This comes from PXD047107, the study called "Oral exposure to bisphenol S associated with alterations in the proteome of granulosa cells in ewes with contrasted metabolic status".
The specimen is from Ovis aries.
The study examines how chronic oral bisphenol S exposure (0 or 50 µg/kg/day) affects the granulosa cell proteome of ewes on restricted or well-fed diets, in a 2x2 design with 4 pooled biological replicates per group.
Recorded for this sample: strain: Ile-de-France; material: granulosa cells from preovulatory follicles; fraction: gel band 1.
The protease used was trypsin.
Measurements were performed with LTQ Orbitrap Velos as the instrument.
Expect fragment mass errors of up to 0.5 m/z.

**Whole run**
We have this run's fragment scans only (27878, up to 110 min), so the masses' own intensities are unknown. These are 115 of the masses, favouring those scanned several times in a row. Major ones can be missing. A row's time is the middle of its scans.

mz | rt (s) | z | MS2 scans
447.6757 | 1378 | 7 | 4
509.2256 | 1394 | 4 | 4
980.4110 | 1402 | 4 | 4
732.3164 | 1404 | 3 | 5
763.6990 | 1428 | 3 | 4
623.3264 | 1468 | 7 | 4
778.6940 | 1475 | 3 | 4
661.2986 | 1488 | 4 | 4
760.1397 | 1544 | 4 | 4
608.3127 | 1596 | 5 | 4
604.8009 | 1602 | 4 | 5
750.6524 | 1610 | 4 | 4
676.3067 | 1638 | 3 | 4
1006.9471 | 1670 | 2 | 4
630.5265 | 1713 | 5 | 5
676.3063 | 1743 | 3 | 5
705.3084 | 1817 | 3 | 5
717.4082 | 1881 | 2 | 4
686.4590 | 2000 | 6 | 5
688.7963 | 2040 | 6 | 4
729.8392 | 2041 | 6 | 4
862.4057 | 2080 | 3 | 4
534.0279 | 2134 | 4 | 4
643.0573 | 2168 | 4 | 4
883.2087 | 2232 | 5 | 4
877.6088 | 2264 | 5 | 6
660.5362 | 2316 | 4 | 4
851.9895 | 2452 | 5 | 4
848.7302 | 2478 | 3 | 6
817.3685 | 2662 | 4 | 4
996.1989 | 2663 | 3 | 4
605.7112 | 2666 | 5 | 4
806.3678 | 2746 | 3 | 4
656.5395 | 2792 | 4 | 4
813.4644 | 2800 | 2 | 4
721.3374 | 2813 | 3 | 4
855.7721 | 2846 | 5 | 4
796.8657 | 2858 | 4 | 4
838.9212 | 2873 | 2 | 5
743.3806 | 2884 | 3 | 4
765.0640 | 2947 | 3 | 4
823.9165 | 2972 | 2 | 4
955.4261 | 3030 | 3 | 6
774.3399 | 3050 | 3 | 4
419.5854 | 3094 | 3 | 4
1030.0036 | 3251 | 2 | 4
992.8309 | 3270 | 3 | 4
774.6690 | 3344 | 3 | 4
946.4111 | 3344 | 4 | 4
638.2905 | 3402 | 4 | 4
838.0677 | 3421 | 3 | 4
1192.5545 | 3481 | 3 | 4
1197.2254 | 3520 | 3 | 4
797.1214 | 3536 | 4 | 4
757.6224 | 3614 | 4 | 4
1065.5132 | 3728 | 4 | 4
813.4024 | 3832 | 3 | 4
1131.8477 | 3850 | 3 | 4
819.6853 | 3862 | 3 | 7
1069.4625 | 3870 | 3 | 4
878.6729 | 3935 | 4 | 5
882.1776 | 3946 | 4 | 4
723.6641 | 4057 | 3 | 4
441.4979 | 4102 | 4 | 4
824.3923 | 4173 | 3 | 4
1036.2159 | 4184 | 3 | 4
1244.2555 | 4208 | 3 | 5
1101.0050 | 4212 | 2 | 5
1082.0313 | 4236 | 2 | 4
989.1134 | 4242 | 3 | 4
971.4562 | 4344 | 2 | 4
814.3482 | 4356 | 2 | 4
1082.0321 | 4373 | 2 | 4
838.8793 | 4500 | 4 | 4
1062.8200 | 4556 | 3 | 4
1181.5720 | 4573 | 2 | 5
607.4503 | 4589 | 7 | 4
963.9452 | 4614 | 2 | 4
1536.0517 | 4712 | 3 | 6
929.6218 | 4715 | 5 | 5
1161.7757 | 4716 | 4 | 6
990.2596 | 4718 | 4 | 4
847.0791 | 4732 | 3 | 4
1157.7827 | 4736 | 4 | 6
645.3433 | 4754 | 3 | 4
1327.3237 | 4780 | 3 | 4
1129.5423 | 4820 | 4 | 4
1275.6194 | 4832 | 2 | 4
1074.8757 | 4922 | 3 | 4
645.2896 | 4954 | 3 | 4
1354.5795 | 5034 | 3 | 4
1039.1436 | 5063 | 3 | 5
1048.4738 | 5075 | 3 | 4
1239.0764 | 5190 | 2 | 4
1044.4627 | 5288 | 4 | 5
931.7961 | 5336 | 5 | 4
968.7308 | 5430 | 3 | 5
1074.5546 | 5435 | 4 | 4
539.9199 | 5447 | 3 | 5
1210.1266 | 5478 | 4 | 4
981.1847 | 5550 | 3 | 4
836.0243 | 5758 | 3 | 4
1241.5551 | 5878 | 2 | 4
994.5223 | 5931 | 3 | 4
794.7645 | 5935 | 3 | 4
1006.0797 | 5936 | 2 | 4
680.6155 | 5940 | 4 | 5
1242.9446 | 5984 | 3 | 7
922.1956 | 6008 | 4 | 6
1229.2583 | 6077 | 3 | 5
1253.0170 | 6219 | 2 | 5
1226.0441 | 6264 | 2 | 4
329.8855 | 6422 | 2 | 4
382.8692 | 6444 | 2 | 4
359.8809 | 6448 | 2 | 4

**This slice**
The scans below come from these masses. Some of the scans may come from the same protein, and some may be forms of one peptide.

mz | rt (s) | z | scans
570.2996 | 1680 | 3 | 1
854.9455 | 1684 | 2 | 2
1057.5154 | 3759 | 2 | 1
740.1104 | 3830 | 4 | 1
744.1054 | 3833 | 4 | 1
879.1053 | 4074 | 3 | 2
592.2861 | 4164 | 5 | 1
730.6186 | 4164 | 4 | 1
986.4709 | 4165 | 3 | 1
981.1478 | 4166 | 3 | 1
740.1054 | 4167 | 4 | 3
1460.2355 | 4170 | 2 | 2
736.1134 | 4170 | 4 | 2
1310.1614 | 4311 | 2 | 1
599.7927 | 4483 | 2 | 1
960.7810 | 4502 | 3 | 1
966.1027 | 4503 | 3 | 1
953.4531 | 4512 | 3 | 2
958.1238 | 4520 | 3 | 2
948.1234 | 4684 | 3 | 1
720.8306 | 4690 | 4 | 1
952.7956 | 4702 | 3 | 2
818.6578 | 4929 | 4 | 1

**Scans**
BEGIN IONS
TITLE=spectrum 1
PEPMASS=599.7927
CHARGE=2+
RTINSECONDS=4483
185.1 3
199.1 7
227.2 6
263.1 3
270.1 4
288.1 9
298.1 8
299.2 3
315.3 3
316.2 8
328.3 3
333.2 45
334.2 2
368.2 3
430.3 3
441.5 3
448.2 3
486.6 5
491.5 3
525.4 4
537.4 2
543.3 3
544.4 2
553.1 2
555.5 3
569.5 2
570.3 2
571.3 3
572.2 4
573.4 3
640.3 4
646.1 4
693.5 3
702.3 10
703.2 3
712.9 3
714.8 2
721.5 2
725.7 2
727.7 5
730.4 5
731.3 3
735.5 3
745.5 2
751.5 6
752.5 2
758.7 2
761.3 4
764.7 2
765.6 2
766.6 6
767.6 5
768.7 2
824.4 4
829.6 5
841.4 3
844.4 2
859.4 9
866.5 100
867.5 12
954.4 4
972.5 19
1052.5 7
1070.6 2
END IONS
Best hit: LLIEMEDWK with a sodium ion in place of a proton (+21.982 Da) (unlocalised)
Est. probability: 90%
Could also be: none in contention
From: Fibrinogen beta chain (JEQ12_007054, A0A836CUX2)
Fragment assignments:
ion	m/z
y2	333.2
y3	448.2
y5	730.4
y6	859.4
y7	972.5
b2	227.2
b6	751.5
b7	866.5
b8	1052.5
y2-H2O	315.3
y6-H2O	841.4
y7-H2O	954.4
y5 M+1	731.3
b6 M+1	752.5
b7 M+1	867.5

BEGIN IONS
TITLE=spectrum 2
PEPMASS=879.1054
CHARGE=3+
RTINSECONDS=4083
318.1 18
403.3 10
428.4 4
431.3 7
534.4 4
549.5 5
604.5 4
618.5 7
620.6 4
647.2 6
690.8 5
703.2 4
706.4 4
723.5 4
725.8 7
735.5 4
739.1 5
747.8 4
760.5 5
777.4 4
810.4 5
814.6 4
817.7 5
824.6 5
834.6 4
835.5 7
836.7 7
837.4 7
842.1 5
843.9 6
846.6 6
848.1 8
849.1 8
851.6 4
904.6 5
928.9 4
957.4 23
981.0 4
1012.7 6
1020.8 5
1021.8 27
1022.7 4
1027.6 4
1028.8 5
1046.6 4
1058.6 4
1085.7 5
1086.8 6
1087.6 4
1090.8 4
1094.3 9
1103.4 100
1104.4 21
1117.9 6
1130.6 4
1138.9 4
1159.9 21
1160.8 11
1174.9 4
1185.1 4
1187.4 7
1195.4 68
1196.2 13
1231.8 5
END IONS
Best hit: VM(ox)AIYEGFTVQNEANKYQLSVSK
Est. probability: 90%
Could also be: none in contention
From: Fibrinogen beta chain (JEQ12_007054, A0A836CUX2)
Fragment assignments:
ion	m/z
y17(2+)	957.4
y18(2+)	1021.8
y19(2+)	1103.4
y20(2+)	1159.9
y21(2+)	1195.4
b3	318.1
b4	431.3
y19-H2O(2+)	1094.3
y4-NH3 or a4	403.3

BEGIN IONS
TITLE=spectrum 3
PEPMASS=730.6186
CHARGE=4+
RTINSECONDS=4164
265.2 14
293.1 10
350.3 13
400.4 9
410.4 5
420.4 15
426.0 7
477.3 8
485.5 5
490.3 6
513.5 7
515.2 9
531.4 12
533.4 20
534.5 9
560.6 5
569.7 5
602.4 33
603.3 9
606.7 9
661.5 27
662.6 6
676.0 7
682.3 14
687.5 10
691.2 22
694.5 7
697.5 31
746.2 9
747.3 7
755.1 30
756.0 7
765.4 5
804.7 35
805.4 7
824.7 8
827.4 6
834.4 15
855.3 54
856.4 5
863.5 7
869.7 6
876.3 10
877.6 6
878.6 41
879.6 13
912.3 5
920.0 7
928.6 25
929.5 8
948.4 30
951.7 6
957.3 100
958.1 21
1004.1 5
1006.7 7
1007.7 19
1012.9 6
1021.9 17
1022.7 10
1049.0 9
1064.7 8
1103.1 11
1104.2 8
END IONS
Compared with scan 2, the neutral mass is about 284.15 Da heavier. Recurring here: scan 2's y17(2+), y18(2+) and y19(2+). Moved by the same mass: that scan's b3 to 602.4 (b6 here).
Best hit: GDKVMAIYEGFTVQNEANKYQLSVSK
Est. probability: 99%
Could also be: none in contention
From: Fibrinogen beta chain (JEQ12_007054, A0A836CUX2)
Fragment assignments:
ion	m/z
y4	420.4
y5	533.4
y6	661.5
y7	824.7
y12(2+)	691.2
y13(2+)	755.1
y14(2+)	804.7
y15(2+)	855.3
y16(2+)	928.6
y17(2+)	957.3
y18(2+)	1021.9
y19(2+)	1103.1
b4	400.4
b5	531.4
b6	602.4
b8	878.6
b9	1007.7
b10	1064.7
b11(2+)	606.7
b22(3+)	834.4
y13-H2O(2+)	746.2
a7	687.5
b7-H2O or b13-H2O(2+)	697.5
y5 M+1	534.5
b6 M+1	603.3
y6 M+1	662.6
b8 M+1	879.6

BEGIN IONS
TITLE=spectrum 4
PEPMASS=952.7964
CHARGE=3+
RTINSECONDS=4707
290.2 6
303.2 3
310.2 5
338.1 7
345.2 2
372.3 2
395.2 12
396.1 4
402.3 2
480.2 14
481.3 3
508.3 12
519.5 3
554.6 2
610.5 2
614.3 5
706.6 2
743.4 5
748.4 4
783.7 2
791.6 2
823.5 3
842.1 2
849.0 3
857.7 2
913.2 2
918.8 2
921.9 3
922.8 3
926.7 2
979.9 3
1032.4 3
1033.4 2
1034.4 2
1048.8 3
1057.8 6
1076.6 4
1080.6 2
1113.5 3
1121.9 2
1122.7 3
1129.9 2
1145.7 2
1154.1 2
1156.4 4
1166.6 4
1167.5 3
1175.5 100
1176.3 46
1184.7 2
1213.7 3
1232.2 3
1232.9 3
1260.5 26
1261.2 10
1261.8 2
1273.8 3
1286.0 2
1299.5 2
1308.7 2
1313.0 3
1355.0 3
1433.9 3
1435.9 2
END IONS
Best hit: YC(pam)GIPGEYWLGNDKISQLTNMGPTK
Est. probability: 40%
Could also be: none in contention
From: Fibrinogen beta chain (JEQ12_007054, A0A836CUX2), if the peptide is right
Fragment assignments:
ion	m/z
y3	345.2
y4	402.3
y7	748.4
y10	1076.6
y21(2+)	1175.5
y23(2+)	1260.5
b2	338.1
b3	395.2
b4	508.3
a2	310.2
a4	480.2
b3 M+1	396.1

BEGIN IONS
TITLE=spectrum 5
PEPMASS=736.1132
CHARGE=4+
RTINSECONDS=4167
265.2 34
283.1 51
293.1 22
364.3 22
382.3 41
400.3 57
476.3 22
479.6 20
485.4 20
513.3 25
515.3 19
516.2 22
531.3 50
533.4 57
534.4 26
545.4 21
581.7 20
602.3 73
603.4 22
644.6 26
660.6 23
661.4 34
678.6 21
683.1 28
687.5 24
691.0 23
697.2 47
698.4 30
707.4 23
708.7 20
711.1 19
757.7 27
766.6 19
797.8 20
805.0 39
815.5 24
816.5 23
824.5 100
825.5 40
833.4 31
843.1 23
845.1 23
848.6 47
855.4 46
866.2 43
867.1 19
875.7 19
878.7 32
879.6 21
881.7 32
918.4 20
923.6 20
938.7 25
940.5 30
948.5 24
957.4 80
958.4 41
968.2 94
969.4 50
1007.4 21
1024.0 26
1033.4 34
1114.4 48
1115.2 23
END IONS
Relative to scan 3, this peptide measures about 21.98 Da heavier. Shared peaks include that scan's b4, b5, b6, b9, y5, y6 and y7. Shifted by that mass, divided by the ion's charge: scan 3's y14(2+) to 815.5, y15(2+) to 866.2, y17(2+) to 968.2, y19(2+) to 1114.4.
Best hit: GDKVMAIYEGFTVQNEANKYQLSVSK + a sodium ion in place of a proton (+21.982 Da) (site open)
Est. probability: 90%
Could also be: none in contention
From: Fibrinogen beta chain (JEQ12_007054, A0A836CUX2)
Fragment assignments:
ion	m/z
y5	533.4
y6	661.4
y7	824.5
y14(2+)	815.5
y15(2+)	866.2
y17(2+)	968.2
y19(2+)	1114.4
b4	400.3
b5	531.3
b6	602.3
b9	1007.4
b17(2+)	938.7
b4-H2O	382.3
b5-H2O	513.3
y5 M+1	534.4
b6 M+1	603.4
y7 M+1	825.5

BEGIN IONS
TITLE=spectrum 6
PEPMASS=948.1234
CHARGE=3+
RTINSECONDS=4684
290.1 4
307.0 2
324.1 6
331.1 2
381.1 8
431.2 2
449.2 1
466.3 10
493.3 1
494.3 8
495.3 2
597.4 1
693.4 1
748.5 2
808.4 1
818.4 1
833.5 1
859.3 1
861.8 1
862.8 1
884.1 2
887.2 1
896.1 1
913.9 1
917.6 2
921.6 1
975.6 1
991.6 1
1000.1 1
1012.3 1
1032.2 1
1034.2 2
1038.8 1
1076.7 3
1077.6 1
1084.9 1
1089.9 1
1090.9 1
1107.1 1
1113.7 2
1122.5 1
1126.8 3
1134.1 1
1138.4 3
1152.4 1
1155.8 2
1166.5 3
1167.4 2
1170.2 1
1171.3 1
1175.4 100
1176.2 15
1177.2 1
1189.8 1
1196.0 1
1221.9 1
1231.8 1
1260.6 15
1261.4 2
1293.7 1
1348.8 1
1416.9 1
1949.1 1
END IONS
Best hit: YC(cam)GIPGEYWLGNDKISQLTNMGPTK
Est. probability: 90%
Could also be: none in contention
From: Fibrinogen beta chain (JEQ12_007054, A0A836CUX2)
Fragment assignments:
ion	m/z
y7	748.5
y10	1076.7
y20(2+)	1126.8
y21(2+)	1175.4
y23(2+)	1260.6
b2	324.1
b3	381.1
b4	494.3
a4	466.3
b4 M+1	495.3
y10 M+1	1077.6

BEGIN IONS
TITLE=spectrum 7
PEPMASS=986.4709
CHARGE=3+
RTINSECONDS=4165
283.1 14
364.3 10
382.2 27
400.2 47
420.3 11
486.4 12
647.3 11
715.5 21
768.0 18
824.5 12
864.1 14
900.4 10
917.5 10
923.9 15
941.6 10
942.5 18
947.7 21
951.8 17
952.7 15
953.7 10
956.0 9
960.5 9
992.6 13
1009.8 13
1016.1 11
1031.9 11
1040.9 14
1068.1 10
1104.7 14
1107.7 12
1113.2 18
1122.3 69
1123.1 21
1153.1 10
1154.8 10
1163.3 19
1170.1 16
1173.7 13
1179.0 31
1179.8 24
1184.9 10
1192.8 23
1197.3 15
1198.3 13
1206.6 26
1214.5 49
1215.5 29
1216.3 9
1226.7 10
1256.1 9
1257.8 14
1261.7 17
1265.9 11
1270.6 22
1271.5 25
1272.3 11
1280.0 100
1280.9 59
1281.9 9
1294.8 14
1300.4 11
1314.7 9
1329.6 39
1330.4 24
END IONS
Best hit: GDKVMAIYEGFTVQNEANKYQLSVSK, carrying a calcium ion in place of two protons (+37.947 Da) at an undetermined site
Est. probability: 40%
Could also be: none in contention
From: Fibrinogen beta chain (JEQ12_007054, A0A836CUX2), if the peptide is right
Fragment assignments:
ion	m/z
y4	420.3
y7	824.5
y16(2+)	947.7
y18(2+)	1040.9
y19(2+)	1122.3
y20(2+)	1179.0
y21(2+)	1214.5
y22(2+)	1280.0
y23(2+)	1329.6
b4	400.2
b7	715.5
b3-H2O	283.1
b4-H2O	382.2

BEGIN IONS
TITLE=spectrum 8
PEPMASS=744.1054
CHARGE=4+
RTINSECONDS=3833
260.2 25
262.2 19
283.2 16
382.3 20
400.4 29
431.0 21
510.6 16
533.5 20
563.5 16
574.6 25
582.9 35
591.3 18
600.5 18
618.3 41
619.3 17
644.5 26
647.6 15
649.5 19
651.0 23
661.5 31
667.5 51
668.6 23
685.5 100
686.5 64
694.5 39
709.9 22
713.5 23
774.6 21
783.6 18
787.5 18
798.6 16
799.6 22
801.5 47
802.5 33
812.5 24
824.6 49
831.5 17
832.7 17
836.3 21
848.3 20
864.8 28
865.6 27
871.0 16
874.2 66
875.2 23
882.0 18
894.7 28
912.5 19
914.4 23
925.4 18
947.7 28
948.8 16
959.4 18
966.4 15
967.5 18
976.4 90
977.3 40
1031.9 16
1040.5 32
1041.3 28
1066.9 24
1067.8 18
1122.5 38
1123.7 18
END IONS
Against scan 3, this peptide measures about 53.95 Da heavier. Shared peaks include that scan's b4, y5, y6 and y7.
Best hit: GDKVM(ox)AIYEGFTVQNEANKYQLSVSK plus a calcium ion in place of two protons (+37.947 Da), site not determined
Est. probability: 90%
Could also be: none in contention
From: Fibrinogen beta chain (JEQ12_007054, A0A836CUX2)
Fragment assignments:
ion	m/z
y5	533.5
y6	661.5
y7	824.6
y15(2+)	874.2
y16(2+)	947.7
y17(2+)	976.4
y18(2+)	1040.5
y18(3+)	694.5
y19(2+)	1122.5
b4	400.4
b6	618.3
b8	894.7
b24(3+)	914.4
y6-NH3	644.5
b3-H2O	283.2
b4-H2O	382.3
b6-H2O	600.5
b7-H2O	713.5
b6 M+1	619.3

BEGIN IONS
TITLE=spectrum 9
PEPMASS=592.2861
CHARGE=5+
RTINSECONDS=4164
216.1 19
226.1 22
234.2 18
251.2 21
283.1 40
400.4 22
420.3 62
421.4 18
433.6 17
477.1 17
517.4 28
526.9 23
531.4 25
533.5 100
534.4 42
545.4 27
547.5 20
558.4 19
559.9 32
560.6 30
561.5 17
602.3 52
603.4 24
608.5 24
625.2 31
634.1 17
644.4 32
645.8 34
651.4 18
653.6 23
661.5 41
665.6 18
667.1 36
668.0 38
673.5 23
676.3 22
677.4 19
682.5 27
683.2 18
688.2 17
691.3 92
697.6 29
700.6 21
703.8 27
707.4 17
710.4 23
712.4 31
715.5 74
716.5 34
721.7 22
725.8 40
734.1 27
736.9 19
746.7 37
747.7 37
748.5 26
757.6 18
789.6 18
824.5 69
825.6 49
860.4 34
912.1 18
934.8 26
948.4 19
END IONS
Relative to scan 8, this peptide measures about 16.00 Da lighter. Recurring here: that scan's b4, y5, y6 and y7. Moved by the same mass: that scan's b6 to 602.3.
Best hit: GDKVMAIYEGFTVQNEANKYQLSVSK and a calcium ion in place of two protons (+37.947 Da), position not fixed by the fragments
Est. probability: 90%
Could also be: none in contention
From: Fibrinogen beta chain (JEQ12_007054, A0A836CUX2)
Fragment assignments:
ion	m/z
y2	234.2
y4	420.3
y5	533.5
y6	661.5
y7	824.5
y11(2+)	634.1
b4	400.4
b6	602.3
b7	715.5
b13(2+)	725.8
b14(2+)	789.6
b19(3+)	712.4
y4 M+1	421.4
y5 M+1	534.4
b6 M+1	603.4
b7 M+1	716.5

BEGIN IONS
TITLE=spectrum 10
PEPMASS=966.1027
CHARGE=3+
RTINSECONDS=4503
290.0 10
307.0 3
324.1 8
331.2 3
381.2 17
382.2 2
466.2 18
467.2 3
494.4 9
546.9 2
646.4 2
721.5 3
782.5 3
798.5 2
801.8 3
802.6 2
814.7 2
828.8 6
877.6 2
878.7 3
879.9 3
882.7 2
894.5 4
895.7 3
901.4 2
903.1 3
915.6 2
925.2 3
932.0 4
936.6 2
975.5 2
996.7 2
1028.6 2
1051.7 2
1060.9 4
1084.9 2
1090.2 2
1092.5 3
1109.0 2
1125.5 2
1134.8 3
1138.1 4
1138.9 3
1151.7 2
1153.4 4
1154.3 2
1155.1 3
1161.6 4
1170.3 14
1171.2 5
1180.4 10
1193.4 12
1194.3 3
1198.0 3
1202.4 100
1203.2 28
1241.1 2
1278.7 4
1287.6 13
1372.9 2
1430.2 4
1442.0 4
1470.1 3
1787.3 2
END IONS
Best hit: YC(cam)GIPGEYWLGNDKISQLTNM(ox)GPTK plus a calcium ion in place of two protons (+37.947 Da), site not determined
Est. probability: 40%
Could also be: none in contention
From: Fibrinogen beta chain (JEQ12_007054, A0A836CUX2), if the peptide is right
Fragment assignments:
ion	m/z
y8	877.6
y10	1092.5
y10(2+)	546.9
y18(2+)	1060.9
y21(2+)	1202.4
y23(2+)	1287.6
b2	324.1
b3	381.2
b4	494.4
b13(2+)	782.5
b15(2+)	903.1
y6-NH3	646.4
y21-H2O(2+)	1193.4
a4	466.2
b3 M+1	382.2

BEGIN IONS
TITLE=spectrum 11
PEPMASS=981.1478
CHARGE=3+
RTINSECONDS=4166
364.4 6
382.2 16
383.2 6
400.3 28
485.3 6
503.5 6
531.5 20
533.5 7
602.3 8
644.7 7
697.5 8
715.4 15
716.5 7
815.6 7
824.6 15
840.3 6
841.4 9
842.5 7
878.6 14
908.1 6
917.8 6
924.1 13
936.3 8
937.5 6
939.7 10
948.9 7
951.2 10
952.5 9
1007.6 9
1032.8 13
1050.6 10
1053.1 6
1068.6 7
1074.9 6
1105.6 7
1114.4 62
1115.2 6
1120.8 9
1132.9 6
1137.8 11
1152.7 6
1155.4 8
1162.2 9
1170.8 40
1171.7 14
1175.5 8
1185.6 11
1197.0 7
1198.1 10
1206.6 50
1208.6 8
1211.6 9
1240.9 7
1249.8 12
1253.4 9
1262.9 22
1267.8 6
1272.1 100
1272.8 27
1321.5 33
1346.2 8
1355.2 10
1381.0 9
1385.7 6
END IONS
The same neutral mass as scan 5, in a different charge state and at about the same time. Shared peaks include that scan's b4, b5, b6, b9, y5, y7, y14(2+) and y19(2+).
Best hit: GDKVMAIYEGFTVQNEANKYQLSVSK, carrying a sodium ion in place of a proton (+21.982 Da) at an undetermined site
Est. probability: 90%
Could also be: none in contention
From: Fibrinogen beta chain (JEQ12_007054, A0A836CUX2)
Fragment assignments:
ion	m/z
y5	533.5
y7	824.6
y10	1137.8
y14(2+)	815.6
y16(2+)	939.7
y18(2+)	1032.8
y19(2+)	1114.4
y20(2+)	1170.8
y22(2+)	1272.1
y23(2+)	1321.5
y24(3+)	924.1
b4	400.3
b5	531.5
b6	602.3
b7	715.4
b8	878.6
b9	1007.6
b11	1211.6
y10-NH3	1120.8
y22-H2O(2+)	1262.9
b19-H2O(2+)	1050.6
b7 M+1	716.5

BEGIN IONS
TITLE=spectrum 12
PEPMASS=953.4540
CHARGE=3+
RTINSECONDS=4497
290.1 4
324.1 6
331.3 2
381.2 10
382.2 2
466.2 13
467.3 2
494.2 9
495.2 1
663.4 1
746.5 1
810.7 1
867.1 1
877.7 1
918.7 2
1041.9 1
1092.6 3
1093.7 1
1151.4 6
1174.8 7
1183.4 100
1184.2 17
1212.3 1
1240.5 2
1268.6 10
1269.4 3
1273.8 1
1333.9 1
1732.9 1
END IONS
Against scan 6, the neutral mass is about 15.99 Da heavier. Shared peaks include scan 6's b2, b3 and b4. Moved by the same mass, divided by the ion's charge: scan 6's y10 to 1092.6, y21(2+) to 1183.4.
Best hit: YC(cam)GIPGEYWLGNDKISQLTNM(ox)GPTK
Est. probability: 90%
Could also be: none in contention
From: Fibrinogen beta chain (JEQ12_007054, A0A836CUX2)
Fragment assignments:
ion	m/z
y6	663.4
y10	1092.6
y12	1333.9
y16	1732.9
y21(2+)	1183.4
b2	324.1
b3	381.2
b4	494.2
a4	466.2
a11 or y23(2+)	1268.6
b3 M+1	382.2
b4 M+1	495.2
y10 M+1	1093.7

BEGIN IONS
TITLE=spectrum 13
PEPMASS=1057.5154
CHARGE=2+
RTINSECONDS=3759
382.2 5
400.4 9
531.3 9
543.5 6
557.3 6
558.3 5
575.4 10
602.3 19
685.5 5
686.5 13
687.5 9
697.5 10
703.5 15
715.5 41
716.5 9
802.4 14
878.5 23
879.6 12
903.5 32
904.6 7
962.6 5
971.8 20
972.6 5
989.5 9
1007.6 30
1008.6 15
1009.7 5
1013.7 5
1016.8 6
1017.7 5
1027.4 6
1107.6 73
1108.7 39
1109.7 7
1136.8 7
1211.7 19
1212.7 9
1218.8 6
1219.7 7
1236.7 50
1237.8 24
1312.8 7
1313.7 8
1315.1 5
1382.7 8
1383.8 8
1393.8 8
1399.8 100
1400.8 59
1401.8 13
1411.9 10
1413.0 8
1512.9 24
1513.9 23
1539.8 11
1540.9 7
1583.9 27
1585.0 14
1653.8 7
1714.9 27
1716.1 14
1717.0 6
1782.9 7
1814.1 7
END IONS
Relative to scan 3, this peptide measures about 805.43 Da lighter. The peaks in common include that scan's b4, b5, b6, b8 and b9.
Best hit: GDKVMAIYEGFTVQNEANK
Est. probability: 99%
Could also be: none in contention
From: Fibrinogen beta chain (JEQ12_007054, A0A836CUX2)
Fragment assignments:
ion	m/z
y5	575.4
y6	703.5
y7	802.4
y8	903.5
y10	1107.6
y11	1236.7
y12	1399.8
y13	1512.9
y14	1583.9
y15	1714.9
y16	1814.1
y17(2+)	971.8
b4	400.4
b5	531.3
b6	602.3
b7	715.5
b8	878.5
b9	1007.6
b11	1211.7
b12	1312.8
b13	1411.9
b14	1539.8
b15	1653.8
b16	1782.9
y5-H2O	557.3
y6-H2O	685.5
y6-NH3	686.5
y11-H2O	1218.8
y11-NH3	1219.7
y12-NH3	1382.7
y17-H2O(2+)	962.6
b4-H2O	382.2
b7-H2O	697.5
b9-H2O	989.5
b13-H2O	1393.8
b7 M+1	716.5
b8 M+1	879.6
y8 M+1	904.6
b9 M+1	1008.6
y10 M+1	1108.7
b11 M+1	1212.7
y11 M+1	1237.8
y12 M+1	1400.8
b13 M+1	1413.0
y13 M+1	1513.9
b14 M+1	1540.9
y14 M+1	1585.0
y15 M+1	1716.1

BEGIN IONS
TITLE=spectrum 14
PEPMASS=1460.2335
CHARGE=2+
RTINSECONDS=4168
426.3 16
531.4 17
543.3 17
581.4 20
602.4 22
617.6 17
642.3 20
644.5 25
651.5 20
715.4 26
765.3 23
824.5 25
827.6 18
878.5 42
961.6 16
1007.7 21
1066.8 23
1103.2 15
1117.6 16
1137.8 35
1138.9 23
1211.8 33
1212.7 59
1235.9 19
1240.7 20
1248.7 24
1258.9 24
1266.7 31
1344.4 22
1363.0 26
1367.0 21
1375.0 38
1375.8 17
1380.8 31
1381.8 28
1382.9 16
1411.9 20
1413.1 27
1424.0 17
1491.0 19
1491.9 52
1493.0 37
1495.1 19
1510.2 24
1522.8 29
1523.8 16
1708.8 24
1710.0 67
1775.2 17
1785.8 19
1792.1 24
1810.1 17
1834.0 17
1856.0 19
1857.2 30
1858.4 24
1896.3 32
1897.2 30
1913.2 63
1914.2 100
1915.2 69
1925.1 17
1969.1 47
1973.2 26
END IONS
Same neutral mass as scan 3, at another charge and at about the same time. Shared peaks include that scan's b5, b6, b8, b9, y7 and y19(2+).
Best hit: GDKVMAIYEGFTVQNEANKYQLSVSK
Est. probability: 99%
Could also be: none in contention
From: Fibrinogen beta chain (JEQ12_007054, A0A836CUX2)
Fragment assignments:
ion	m/z
y7	824.5
y9	1066.8
y10	1137.8
y11	1266.7
y12	1380.8
y15	1708.8
y16	1856.0
y17	1913.2
y19(2+)	1103.2
b5	531.4
b6	602.4
b7	715.4
b8	878.5
b9	1007.7
b11	1211.8
b13	1411.9
b15(2+)	827.6
y6-NH3	644.5
y11-H2O	1248.7
b14-NH3	1522.8
y10 M+1	1138.9
y12 M+1	1381.8
b14-NH3 M+1	1523.8

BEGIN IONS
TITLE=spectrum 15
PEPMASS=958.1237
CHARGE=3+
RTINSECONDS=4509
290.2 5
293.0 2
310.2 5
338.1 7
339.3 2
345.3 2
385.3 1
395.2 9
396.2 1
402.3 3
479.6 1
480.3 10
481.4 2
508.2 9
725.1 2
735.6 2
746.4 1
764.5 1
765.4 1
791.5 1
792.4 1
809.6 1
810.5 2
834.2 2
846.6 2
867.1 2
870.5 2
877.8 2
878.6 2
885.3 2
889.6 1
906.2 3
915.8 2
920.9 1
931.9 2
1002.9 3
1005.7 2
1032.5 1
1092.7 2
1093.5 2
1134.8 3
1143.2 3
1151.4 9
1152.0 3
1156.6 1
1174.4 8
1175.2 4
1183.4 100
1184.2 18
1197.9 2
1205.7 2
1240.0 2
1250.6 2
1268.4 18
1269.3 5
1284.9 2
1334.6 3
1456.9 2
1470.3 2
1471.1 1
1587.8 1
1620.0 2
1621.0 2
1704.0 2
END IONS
Relative to scan 12, the neutral mass is about 14.01 Da heavier. Recurring here: that scan's y21(2+). Shifted by that mass: scan 12's b2 to 338.1, b3 to 395.2, b4 to 508.2.
Best hit: YC(pam)GIPGEYWLGNDKISQLTNM(ox)GPTK
Est. probability: 75%
Could also be: none in contention
From: Fibrinogen beta chain (JEQ12_007054, A0A836CUX2), if the peptide is right
Fragment assignments:
ion	m/z
y4	402.3
y15(2+)	810.5
y16(2+)	867.1
y20(2+)	1134.8
y21(2+)	1183.4
y22(2+)	1240.0
y23(2+)	1268.4
b2	338.1
b3	395.2
b4	508.2
a2	310.2
a4	480.3
b3 M+1	396.2

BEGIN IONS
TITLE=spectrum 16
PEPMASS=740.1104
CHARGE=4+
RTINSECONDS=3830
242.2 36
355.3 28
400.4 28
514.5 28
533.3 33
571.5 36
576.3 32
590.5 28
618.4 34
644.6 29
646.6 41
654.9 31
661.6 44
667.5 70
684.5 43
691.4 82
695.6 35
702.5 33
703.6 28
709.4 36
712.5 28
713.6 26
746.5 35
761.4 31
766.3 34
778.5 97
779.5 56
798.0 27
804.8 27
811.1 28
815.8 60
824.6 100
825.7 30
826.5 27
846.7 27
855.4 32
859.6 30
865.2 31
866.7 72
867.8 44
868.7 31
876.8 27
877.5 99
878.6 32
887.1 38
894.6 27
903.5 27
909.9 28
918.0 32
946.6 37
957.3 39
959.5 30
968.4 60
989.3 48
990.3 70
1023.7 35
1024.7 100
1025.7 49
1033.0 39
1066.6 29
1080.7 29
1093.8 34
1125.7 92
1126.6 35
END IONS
Compared with scan 5, this peptide measures about 15.99 Da heavier. Shared peaks include that scan's b4, y5, y6, y7, y14(2+) and y17(2+). Moved by the same mass, divided by the ion's charge: scan 5's b6 to 618.4, b17(2+) to 946.6.
Best hit: GDKVM(ox)AIYEGFTVQNEANKYQLSVSK + a sodium ion in place of a proton (+21.982 Da) (site open)
Est. probability: 90%
Could also be: none in contention
From: Fibrinogen beta chain (JEQ12_007054, A0A836CUX2)
Fragment assignments:
ion	m/z
y5	533.3
y6	661.6
y7	824.6
y9	1066.6
y14(2+)	815.8
y17(2+)	968.4
y18(2+)	1033.0
y21(3+)	804.8
b4	400.4
b6	618.4
b8	894.6
b10	1080.7
b14(2+)	778.5
b17(2+)	946.6
b19(3+)	712.5
b22(3+)	846.7
y13(2+) or b20(3+)	766.3
y7 M+1	825.7

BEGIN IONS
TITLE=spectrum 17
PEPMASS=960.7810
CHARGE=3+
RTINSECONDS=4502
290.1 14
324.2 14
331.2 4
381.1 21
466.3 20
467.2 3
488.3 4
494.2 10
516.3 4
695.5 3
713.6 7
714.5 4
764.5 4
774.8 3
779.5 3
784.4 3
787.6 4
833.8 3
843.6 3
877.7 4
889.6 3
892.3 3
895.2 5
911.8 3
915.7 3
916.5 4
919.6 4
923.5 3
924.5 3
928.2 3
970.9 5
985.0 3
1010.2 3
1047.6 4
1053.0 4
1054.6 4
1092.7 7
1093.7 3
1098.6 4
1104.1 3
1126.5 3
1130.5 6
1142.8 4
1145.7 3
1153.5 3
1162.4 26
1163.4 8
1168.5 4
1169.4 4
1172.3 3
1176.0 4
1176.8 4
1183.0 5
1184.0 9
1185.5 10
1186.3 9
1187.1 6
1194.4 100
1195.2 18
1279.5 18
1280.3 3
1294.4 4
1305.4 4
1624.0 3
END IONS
Best hit: YC(cam)GIPGEYWLGNDKISQLTNM(ox)GPTK and a sodium ion in place of a proton (+21.982 Da), position not fixed by the fragments
Est. probability: 40%
Could also be: none in contention
From: Fibrinogen beta chain (JEQ12_007054, A0A836CUX2), if the peptide is right
Fragment assignments:
ion	m/z
y7	764.5
y8	877.7
y10	1092.7
y20(2+)	1145.7
y21(2+)	1194.4
y23(2+)	1279.5
b2	324.2
b3	381.1
b4	494.2
b9	1126.5
b15(2+)	895.2
a4	466.3
y21-H2O(2+) or y21-NH3(2+)	1185.5
y10 M+1	1093.7

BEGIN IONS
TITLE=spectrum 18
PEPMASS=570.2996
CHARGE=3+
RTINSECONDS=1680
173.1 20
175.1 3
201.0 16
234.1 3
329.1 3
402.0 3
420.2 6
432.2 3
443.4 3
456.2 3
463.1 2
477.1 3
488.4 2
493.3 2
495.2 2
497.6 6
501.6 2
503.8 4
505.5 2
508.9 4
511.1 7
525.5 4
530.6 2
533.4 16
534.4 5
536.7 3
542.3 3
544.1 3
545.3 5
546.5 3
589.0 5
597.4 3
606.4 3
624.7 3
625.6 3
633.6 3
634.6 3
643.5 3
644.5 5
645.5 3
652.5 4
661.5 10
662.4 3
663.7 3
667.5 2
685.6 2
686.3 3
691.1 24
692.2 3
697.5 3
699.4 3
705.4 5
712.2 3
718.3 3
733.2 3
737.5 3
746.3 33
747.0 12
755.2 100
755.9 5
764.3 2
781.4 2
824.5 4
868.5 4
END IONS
Against scan 3, this peptide measures about 1210.57 Da lighter. Recurring here: that scan's y4, y5, y6, y7, y12(2+) and y13(2+).
Best hit: TVQNEANKYQLSVSK
Est. probability: 99%
Could also be: none in contention
From: Fibrinogen beta chain (JEQ12_007054, A0A836CUX2)
Fragment assignments:
ion	m/z
y2	234.1
y4	420.2
y5	533.4
y6	661.5
y7	824.5
y12(2+)	691.1
y13(2+)	755.2
b2	201.0
b3	329.1
a2	173.1
y13-H2O(2+) or y13-NH3(2+)	746.3
y5 M+1	534.4
y6 M+1	662.4

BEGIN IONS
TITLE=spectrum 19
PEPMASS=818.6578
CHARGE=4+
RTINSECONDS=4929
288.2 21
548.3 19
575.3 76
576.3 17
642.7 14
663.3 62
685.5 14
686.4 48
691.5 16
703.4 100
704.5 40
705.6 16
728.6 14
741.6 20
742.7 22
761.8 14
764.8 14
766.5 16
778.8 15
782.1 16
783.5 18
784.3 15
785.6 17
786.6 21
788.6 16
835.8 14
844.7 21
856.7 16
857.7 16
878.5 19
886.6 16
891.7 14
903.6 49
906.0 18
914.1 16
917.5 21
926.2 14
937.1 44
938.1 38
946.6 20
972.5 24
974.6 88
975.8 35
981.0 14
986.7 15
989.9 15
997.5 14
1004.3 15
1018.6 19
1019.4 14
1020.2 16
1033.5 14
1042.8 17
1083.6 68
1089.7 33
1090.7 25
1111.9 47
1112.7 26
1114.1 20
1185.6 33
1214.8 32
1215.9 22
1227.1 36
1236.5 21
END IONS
Compared with scan 13, this peptide measures about 1157.59 Da heavier. Recurring here: scan 13's y5, y6, y8 and y11.
Best hit: LLIEMEDWKGDKVMAIYEGFTVQNEANK
Est. probability: 99%
Could also be: none in contention
From: Fibrinogen beta chain (JEQ12_007054, A0A836CUX2)
Fragment assignments:
ion	m/z
y5	575.3
y5(2+)	288.2
y6	703.4
y8	903.6
y11	1236.5
y21(2+)	1214.8
y23(3+)	891.7
b16(2+)	937.1
b17(2+)	1018.6
b19(2+)	1111.9
b27(3+)	1042.8
y6-H2O	685.5
y8-NH3	886.6
y9-NH3	1033.5
y18(3+) or y6-NH3	686.4
y5 M+1	576.3
y6 M+1	704.5

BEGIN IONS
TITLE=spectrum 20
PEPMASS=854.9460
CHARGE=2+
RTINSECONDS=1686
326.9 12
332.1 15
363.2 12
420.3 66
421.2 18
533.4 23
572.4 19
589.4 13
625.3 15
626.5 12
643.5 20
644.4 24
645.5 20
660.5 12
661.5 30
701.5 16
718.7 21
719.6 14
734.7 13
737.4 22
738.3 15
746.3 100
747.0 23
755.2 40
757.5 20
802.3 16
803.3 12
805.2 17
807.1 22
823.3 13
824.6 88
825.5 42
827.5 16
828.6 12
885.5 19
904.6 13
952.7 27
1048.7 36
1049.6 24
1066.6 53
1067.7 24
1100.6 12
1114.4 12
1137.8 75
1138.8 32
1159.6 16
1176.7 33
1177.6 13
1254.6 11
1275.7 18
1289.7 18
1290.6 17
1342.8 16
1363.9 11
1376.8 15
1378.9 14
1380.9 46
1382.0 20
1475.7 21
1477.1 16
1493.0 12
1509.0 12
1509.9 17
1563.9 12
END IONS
Same neutral mass as scan 18, in a different charge state and at about the same time. The peaks in common include scan 18's y4, y5, y6, y7 and y13(2+).
Best hit: TVQNEANKYQLSVSK
Est. probability: 99%
Could also be: none in contention
From: Fibrinogen beta chain (JEQ12_007054, A0A836CUX2)
Fragment assignments:
ion	m/z
y4	420.3
y5	533.4
y6	661.5
y7	824.6
y8	952.7
y9	1066.6
y10	1137.8
y12	1380.9
y13	1509.0
y13(2+)	755.2
b5	572.4
b6	643.5
b7	757.5
b8	885.5
b9	1048.7
b10	1176.7
b11	1289.7
b12	1376.8
b13	1475.7
y6-NH3	644.4
b10-NH3	1159.6
y4 M+1	421.2
y7 M+1	825.5
b9 M+1	1049.6
y9 M+1	1067.7
y10 M+1	1138.8
b10 M+1	1177.6
b11 M+1	1290.6
y12 M+1	1382.0

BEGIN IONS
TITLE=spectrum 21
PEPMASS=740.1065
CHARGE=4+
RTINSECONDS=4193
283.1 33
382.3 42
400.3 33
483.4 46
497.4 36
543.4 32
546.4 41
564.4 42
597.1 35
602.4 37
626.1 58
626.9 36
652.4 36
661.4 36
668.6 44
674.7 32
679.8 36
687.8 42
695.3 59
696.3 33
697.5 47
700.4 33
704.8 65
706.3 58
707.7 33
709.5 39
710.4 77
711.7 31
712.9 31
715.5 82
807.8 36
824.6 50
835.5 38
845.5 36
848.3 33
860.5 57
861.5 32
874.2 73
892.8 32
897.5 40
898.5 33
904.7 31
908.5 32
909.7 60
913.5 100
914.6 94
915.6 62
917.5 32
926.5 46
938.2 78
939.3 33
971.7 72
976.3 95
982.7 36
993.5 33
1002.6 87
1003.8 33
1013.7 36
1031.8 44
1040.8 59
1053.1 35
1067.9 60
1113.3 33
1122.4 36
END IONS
The same neutral mass as scan 9, at another charge and at about the same time. A modification may sit on another residue here, which would move the fragments between the two sites. The peaks in common include scan 9's b4, b6, b7, y6 and y7.
Best hit: GDKVMAIYEGFTVQNEANKYQLSVSK plus a calcium ion in place of two protons (+37.947 Da), site not determined
Est. probability: 90%
Could also be: none in contention
From: Fibrinogen beta chain (JEQ12_007054, A0A836CUX2)
Fragment assignments:
ion	m/z
y6	661.4
y7	824.6
y15(2+)	874.2
y17(2+)	976.3
y18(2+)	1040.8
y19(2+)	1122.4
b4	400.3
b6	602.4
b7	715.5
b13(2+)	706.3

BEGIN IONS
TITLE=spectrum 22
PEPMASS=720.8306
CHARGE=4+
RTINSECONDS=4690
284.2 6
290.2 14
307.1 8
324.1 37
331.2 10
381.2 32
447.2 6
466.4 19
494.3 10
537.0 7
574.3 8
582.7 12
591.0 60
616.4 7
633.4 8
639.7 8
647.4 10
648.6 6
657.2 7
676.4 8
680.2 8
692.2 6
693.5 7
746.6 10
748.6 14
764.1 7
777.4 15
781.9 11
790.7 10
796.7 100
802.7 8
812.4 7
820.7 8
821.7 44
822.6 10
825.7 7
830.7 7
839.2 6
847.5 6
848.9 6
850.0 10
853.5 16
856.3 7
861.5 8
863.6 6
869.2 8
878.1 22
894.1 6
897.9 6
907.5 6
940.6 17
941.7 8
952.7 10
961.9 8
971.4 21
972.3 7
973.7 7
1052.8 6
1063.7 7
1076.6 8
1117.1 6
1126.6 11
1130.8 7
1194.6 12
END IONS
Relative to scan 6, this peptide measures about 37.94 Da heavier. Shared peaks include that scan's b2, b3, b4, y7 and y10.
Best hit: YC(cam)GIPGEYWLGNDKISQLTNMGPTK + a calcium ion in place of two protons (+37.947 Da) (site open)
Est. probability: 90%
Could also be: none in contention
From: Fibrinogen beta chain (JEQ12_007054, A0A836CUX2)
Fragment assignments:
ion	m/z
y6	647.4
y7	748.6
y8	861.5
y10	1076.6
y15(2+)	821.7
y16(2+)	878.1
y17(2+)	971.4
y18(2+)	1052.8
y19(2+)	1117.1
y21(3+)	796.7
y23(3+)	853.5
b2	324.1
b3	381.2
b4	494.3
b7	777.4
b8	940.6
b9	1126.6
b15-H2O(2+)	894.1
b8 M+1	941.7

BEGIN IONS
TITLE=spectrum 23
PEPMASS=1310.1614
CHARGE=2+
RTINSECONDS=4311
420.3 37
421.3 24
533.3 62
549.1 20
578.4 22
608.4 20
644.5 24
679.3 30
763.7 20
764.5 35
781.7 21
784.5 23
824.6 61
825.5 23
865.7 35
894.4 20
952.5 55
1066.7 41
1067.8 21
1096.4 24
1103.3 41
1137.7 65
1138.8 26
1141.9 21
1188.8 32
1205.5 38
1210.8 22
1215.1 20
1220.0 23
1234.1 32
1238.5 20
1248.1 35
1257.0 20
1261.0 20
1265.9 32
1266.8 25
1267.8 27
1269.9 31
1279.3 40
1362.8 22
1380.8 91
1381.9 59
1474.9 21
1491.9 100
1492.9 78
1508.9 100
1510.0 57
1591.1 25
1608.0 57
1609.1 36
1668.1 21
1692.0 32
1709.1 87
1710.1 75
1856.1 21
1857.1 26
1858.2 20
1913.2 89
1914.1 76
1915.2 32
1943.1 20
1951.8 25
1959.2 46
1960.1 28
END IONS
Compared with scan 3, the neutral mass is about 300.14 Da lighter. Shared peaks include that scan's y4, y5, y7 and y19(2+). Shifted by that mass: that scan's b8 to 578.4 (b5 here), b10 to 764.5 (b7 here).
Best hit: VMAIYEGFTVQNEANKYQLSVSK
Est. probability: 99%
Could also be: none in contention
From: Fibrinogen beta chain (JEQ12_007054, A0A836CUX2)
Fragment assignments:
ion	m/z
y4	420.3
y5	533.3
y7	824.6
y8	952.5
y9	1066.7
y10	1137.7
y12	1380.8
y13	1508.9
y14	1608.0
y15	1709.1
y16	1856.1
y17	1913.2
y19(2+)	1103.3
y22(2+)	1261.0
b5	578.4
b7	764.5
b15	1668.1
b17	1959.2
y6-NH3	644.5
y12-H2O	1362.8
y14-NH3	1591.1
a6	679.3
y7 M+1	825.5
y9 M+1	1067.8
y10 M+1	1138.8
y12 M+1	1381.9
y13 M+1	1510.0
y14 M+1	1609.1
y15 M+1	1710.1
y16 M+1	1857.1
y17 M+1	1914.1
b17 M+1	1960.1

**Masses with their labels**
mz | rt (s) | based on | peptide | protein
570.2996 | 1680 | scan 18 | TVQNEANKYQLSVSK | Fibrinogen beta chain (A0A836CUX2)
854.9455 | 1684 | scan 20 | TVQNEANKYQLSVSK | Fibrinogen beta chain (A0A836CUX2)
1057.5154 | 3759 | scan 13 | GDKVMAIYEGFTVQNEANK | Fibrinogen beta chain (A0A836CUX2)
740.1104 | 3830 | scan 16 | GDKVM(ox)AIYEGFTVQNEANKYQLSVSK plus a sodium ion in place of a proton (+21.982 Da), site not determined | Fibrinogen beta chain (A0A836CUX2)
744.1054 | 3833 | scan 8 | GDKVM(ox)AIYEGFTVQNEANKYQLSVSK, carrying a calcium ion in place of two protons (+37.947 Da) at an undetermined site | Fibrinogen beta chain (A0A836CUX2)
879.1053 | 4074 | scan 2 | VM(ox)AIYEGFTVQNEANKYQLSVSK | Fibrinogen beta chain (A0A836CUX2)
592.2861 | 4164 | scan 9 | GDKVMAIYEGFTVQNEANKYQLSVSK plus a calcium ion in place of two protons (+37.947 Da), site not determined | Fibrinogen beta chain (A0A836CUX2)
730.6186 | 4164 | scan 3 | GDKVMAIYEGFTVQNEANKYQLSVSK | Fibrinogen beta chain (A0A836CUX2)
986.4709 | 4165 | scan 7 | GDKVMAIYEGFTVQNEANKYQLSVSK with a calcium ion in place of two protons (+37.947 Da); the site is not settled (only a guess) | Fibrinogen beta chain (A0A836CUX2), if the peptide is right
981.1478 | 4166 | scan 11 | GDKVMAIYEGFTVQNEANKYQLSVSK + a sodium ion in place of a proton (+21.982 Da) (site open) | Fibrinogen beta chain (A0A836CUX2)
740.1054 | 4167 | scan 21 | GDKVMAIYEGFTVQNEANKYQLSVSK, carrying a calcium ion in place of two protons (+37.947 Da) at an undetermined site | Fibrinogen beta chain (A0A836CUX2)
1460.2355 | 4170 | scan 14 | GDKVMAIYEGFTVQNEANKYQLSVSK | Fibrinogen beta chain (A0A836CUX2)
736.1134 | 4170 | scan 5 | GDKVMAIYEGFTVQNEANKYQLSVSK + a sodium ion in place of a proton (+21.982 Da) (site open) | Fibrinogen beta chain (A0A836CUX2)
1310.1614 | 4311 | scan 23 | VMAIYEGFTVQNEANKYQLSVSK | Fibrinogen beta chain (A0A836CUX2)
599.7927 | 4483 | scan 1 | LLIEMEDWK, carrying a sodium ion in place of a proton (+21.982 Da) at an undetermined site | Fibrinogen beta chain (A0A836CUX2)
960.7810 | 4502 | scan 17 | YC(cam)GIPGEYWLGNDKISQLTNM(ox)GPTK plus a sodium ion in place of a proton (+21.982 Da), site not determined (only a guess) | Fibrinogen beta chain (A0A836CUX2), if the peptide is right
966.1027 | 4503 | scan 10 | YC(cam)GIPGEYWLGNDKISQLTNM(ox)GPTK with a calcium ion in place of two protons (+37.947 Da); the site is not settled (only a guess) | Fibrinogen beta chain (A0A836CUX2), if the peptide is right
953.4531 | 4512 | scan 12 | YC(cam)GIPGEYWLGNDKISQLTNM(ox)GPTK | Fibrinogen beta chain (A0A836CUX2)
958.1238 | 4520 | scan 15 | YC(pam)GIPGEYWLGNDKISQLTNM(ox)GPTK (uncertain) | Fibrinogen beta chain (A0A836CUX2), if the peptide is right
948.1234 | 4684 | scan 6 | YC(cam)GIPGEYWLGNDKISQLTNMGPTK | Fibrinogen beta chain (A0A836CUX2)
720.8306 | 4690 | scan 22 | YC(cam)GIPGEYWLGNDKISQLTNMGPTK plus a calcium ion in place of two protons (+37.947 Da), site not determined | Fibrinogen beta chain (A0A836CUX2)
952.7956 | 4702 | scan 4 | YC(pam)GIPGEYWLGNDKISQLTNMGPTK (only a guess) | Fibrinogen beta chain (A0A836CUX2), if the peptide is right
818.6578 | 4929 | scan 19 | LLIEMEDWKGDKVMAIYEGFTVQNEANK | Fibrinogen beta chain (A0A836CUX2)

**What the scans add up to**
- Scans 1, 2, 3, 5, 6, 8, 9, 11, 12, 13, 14, 16, 18, 19, 20, 21, 22 and 23: 7 peptides of Fibrinogen beta chain (JEQ12_007054, A0A836CUX2). These scans cover residues 318-377 of its 494 residues. Scans 4, 7, 10, 15 and 17 may belong here too.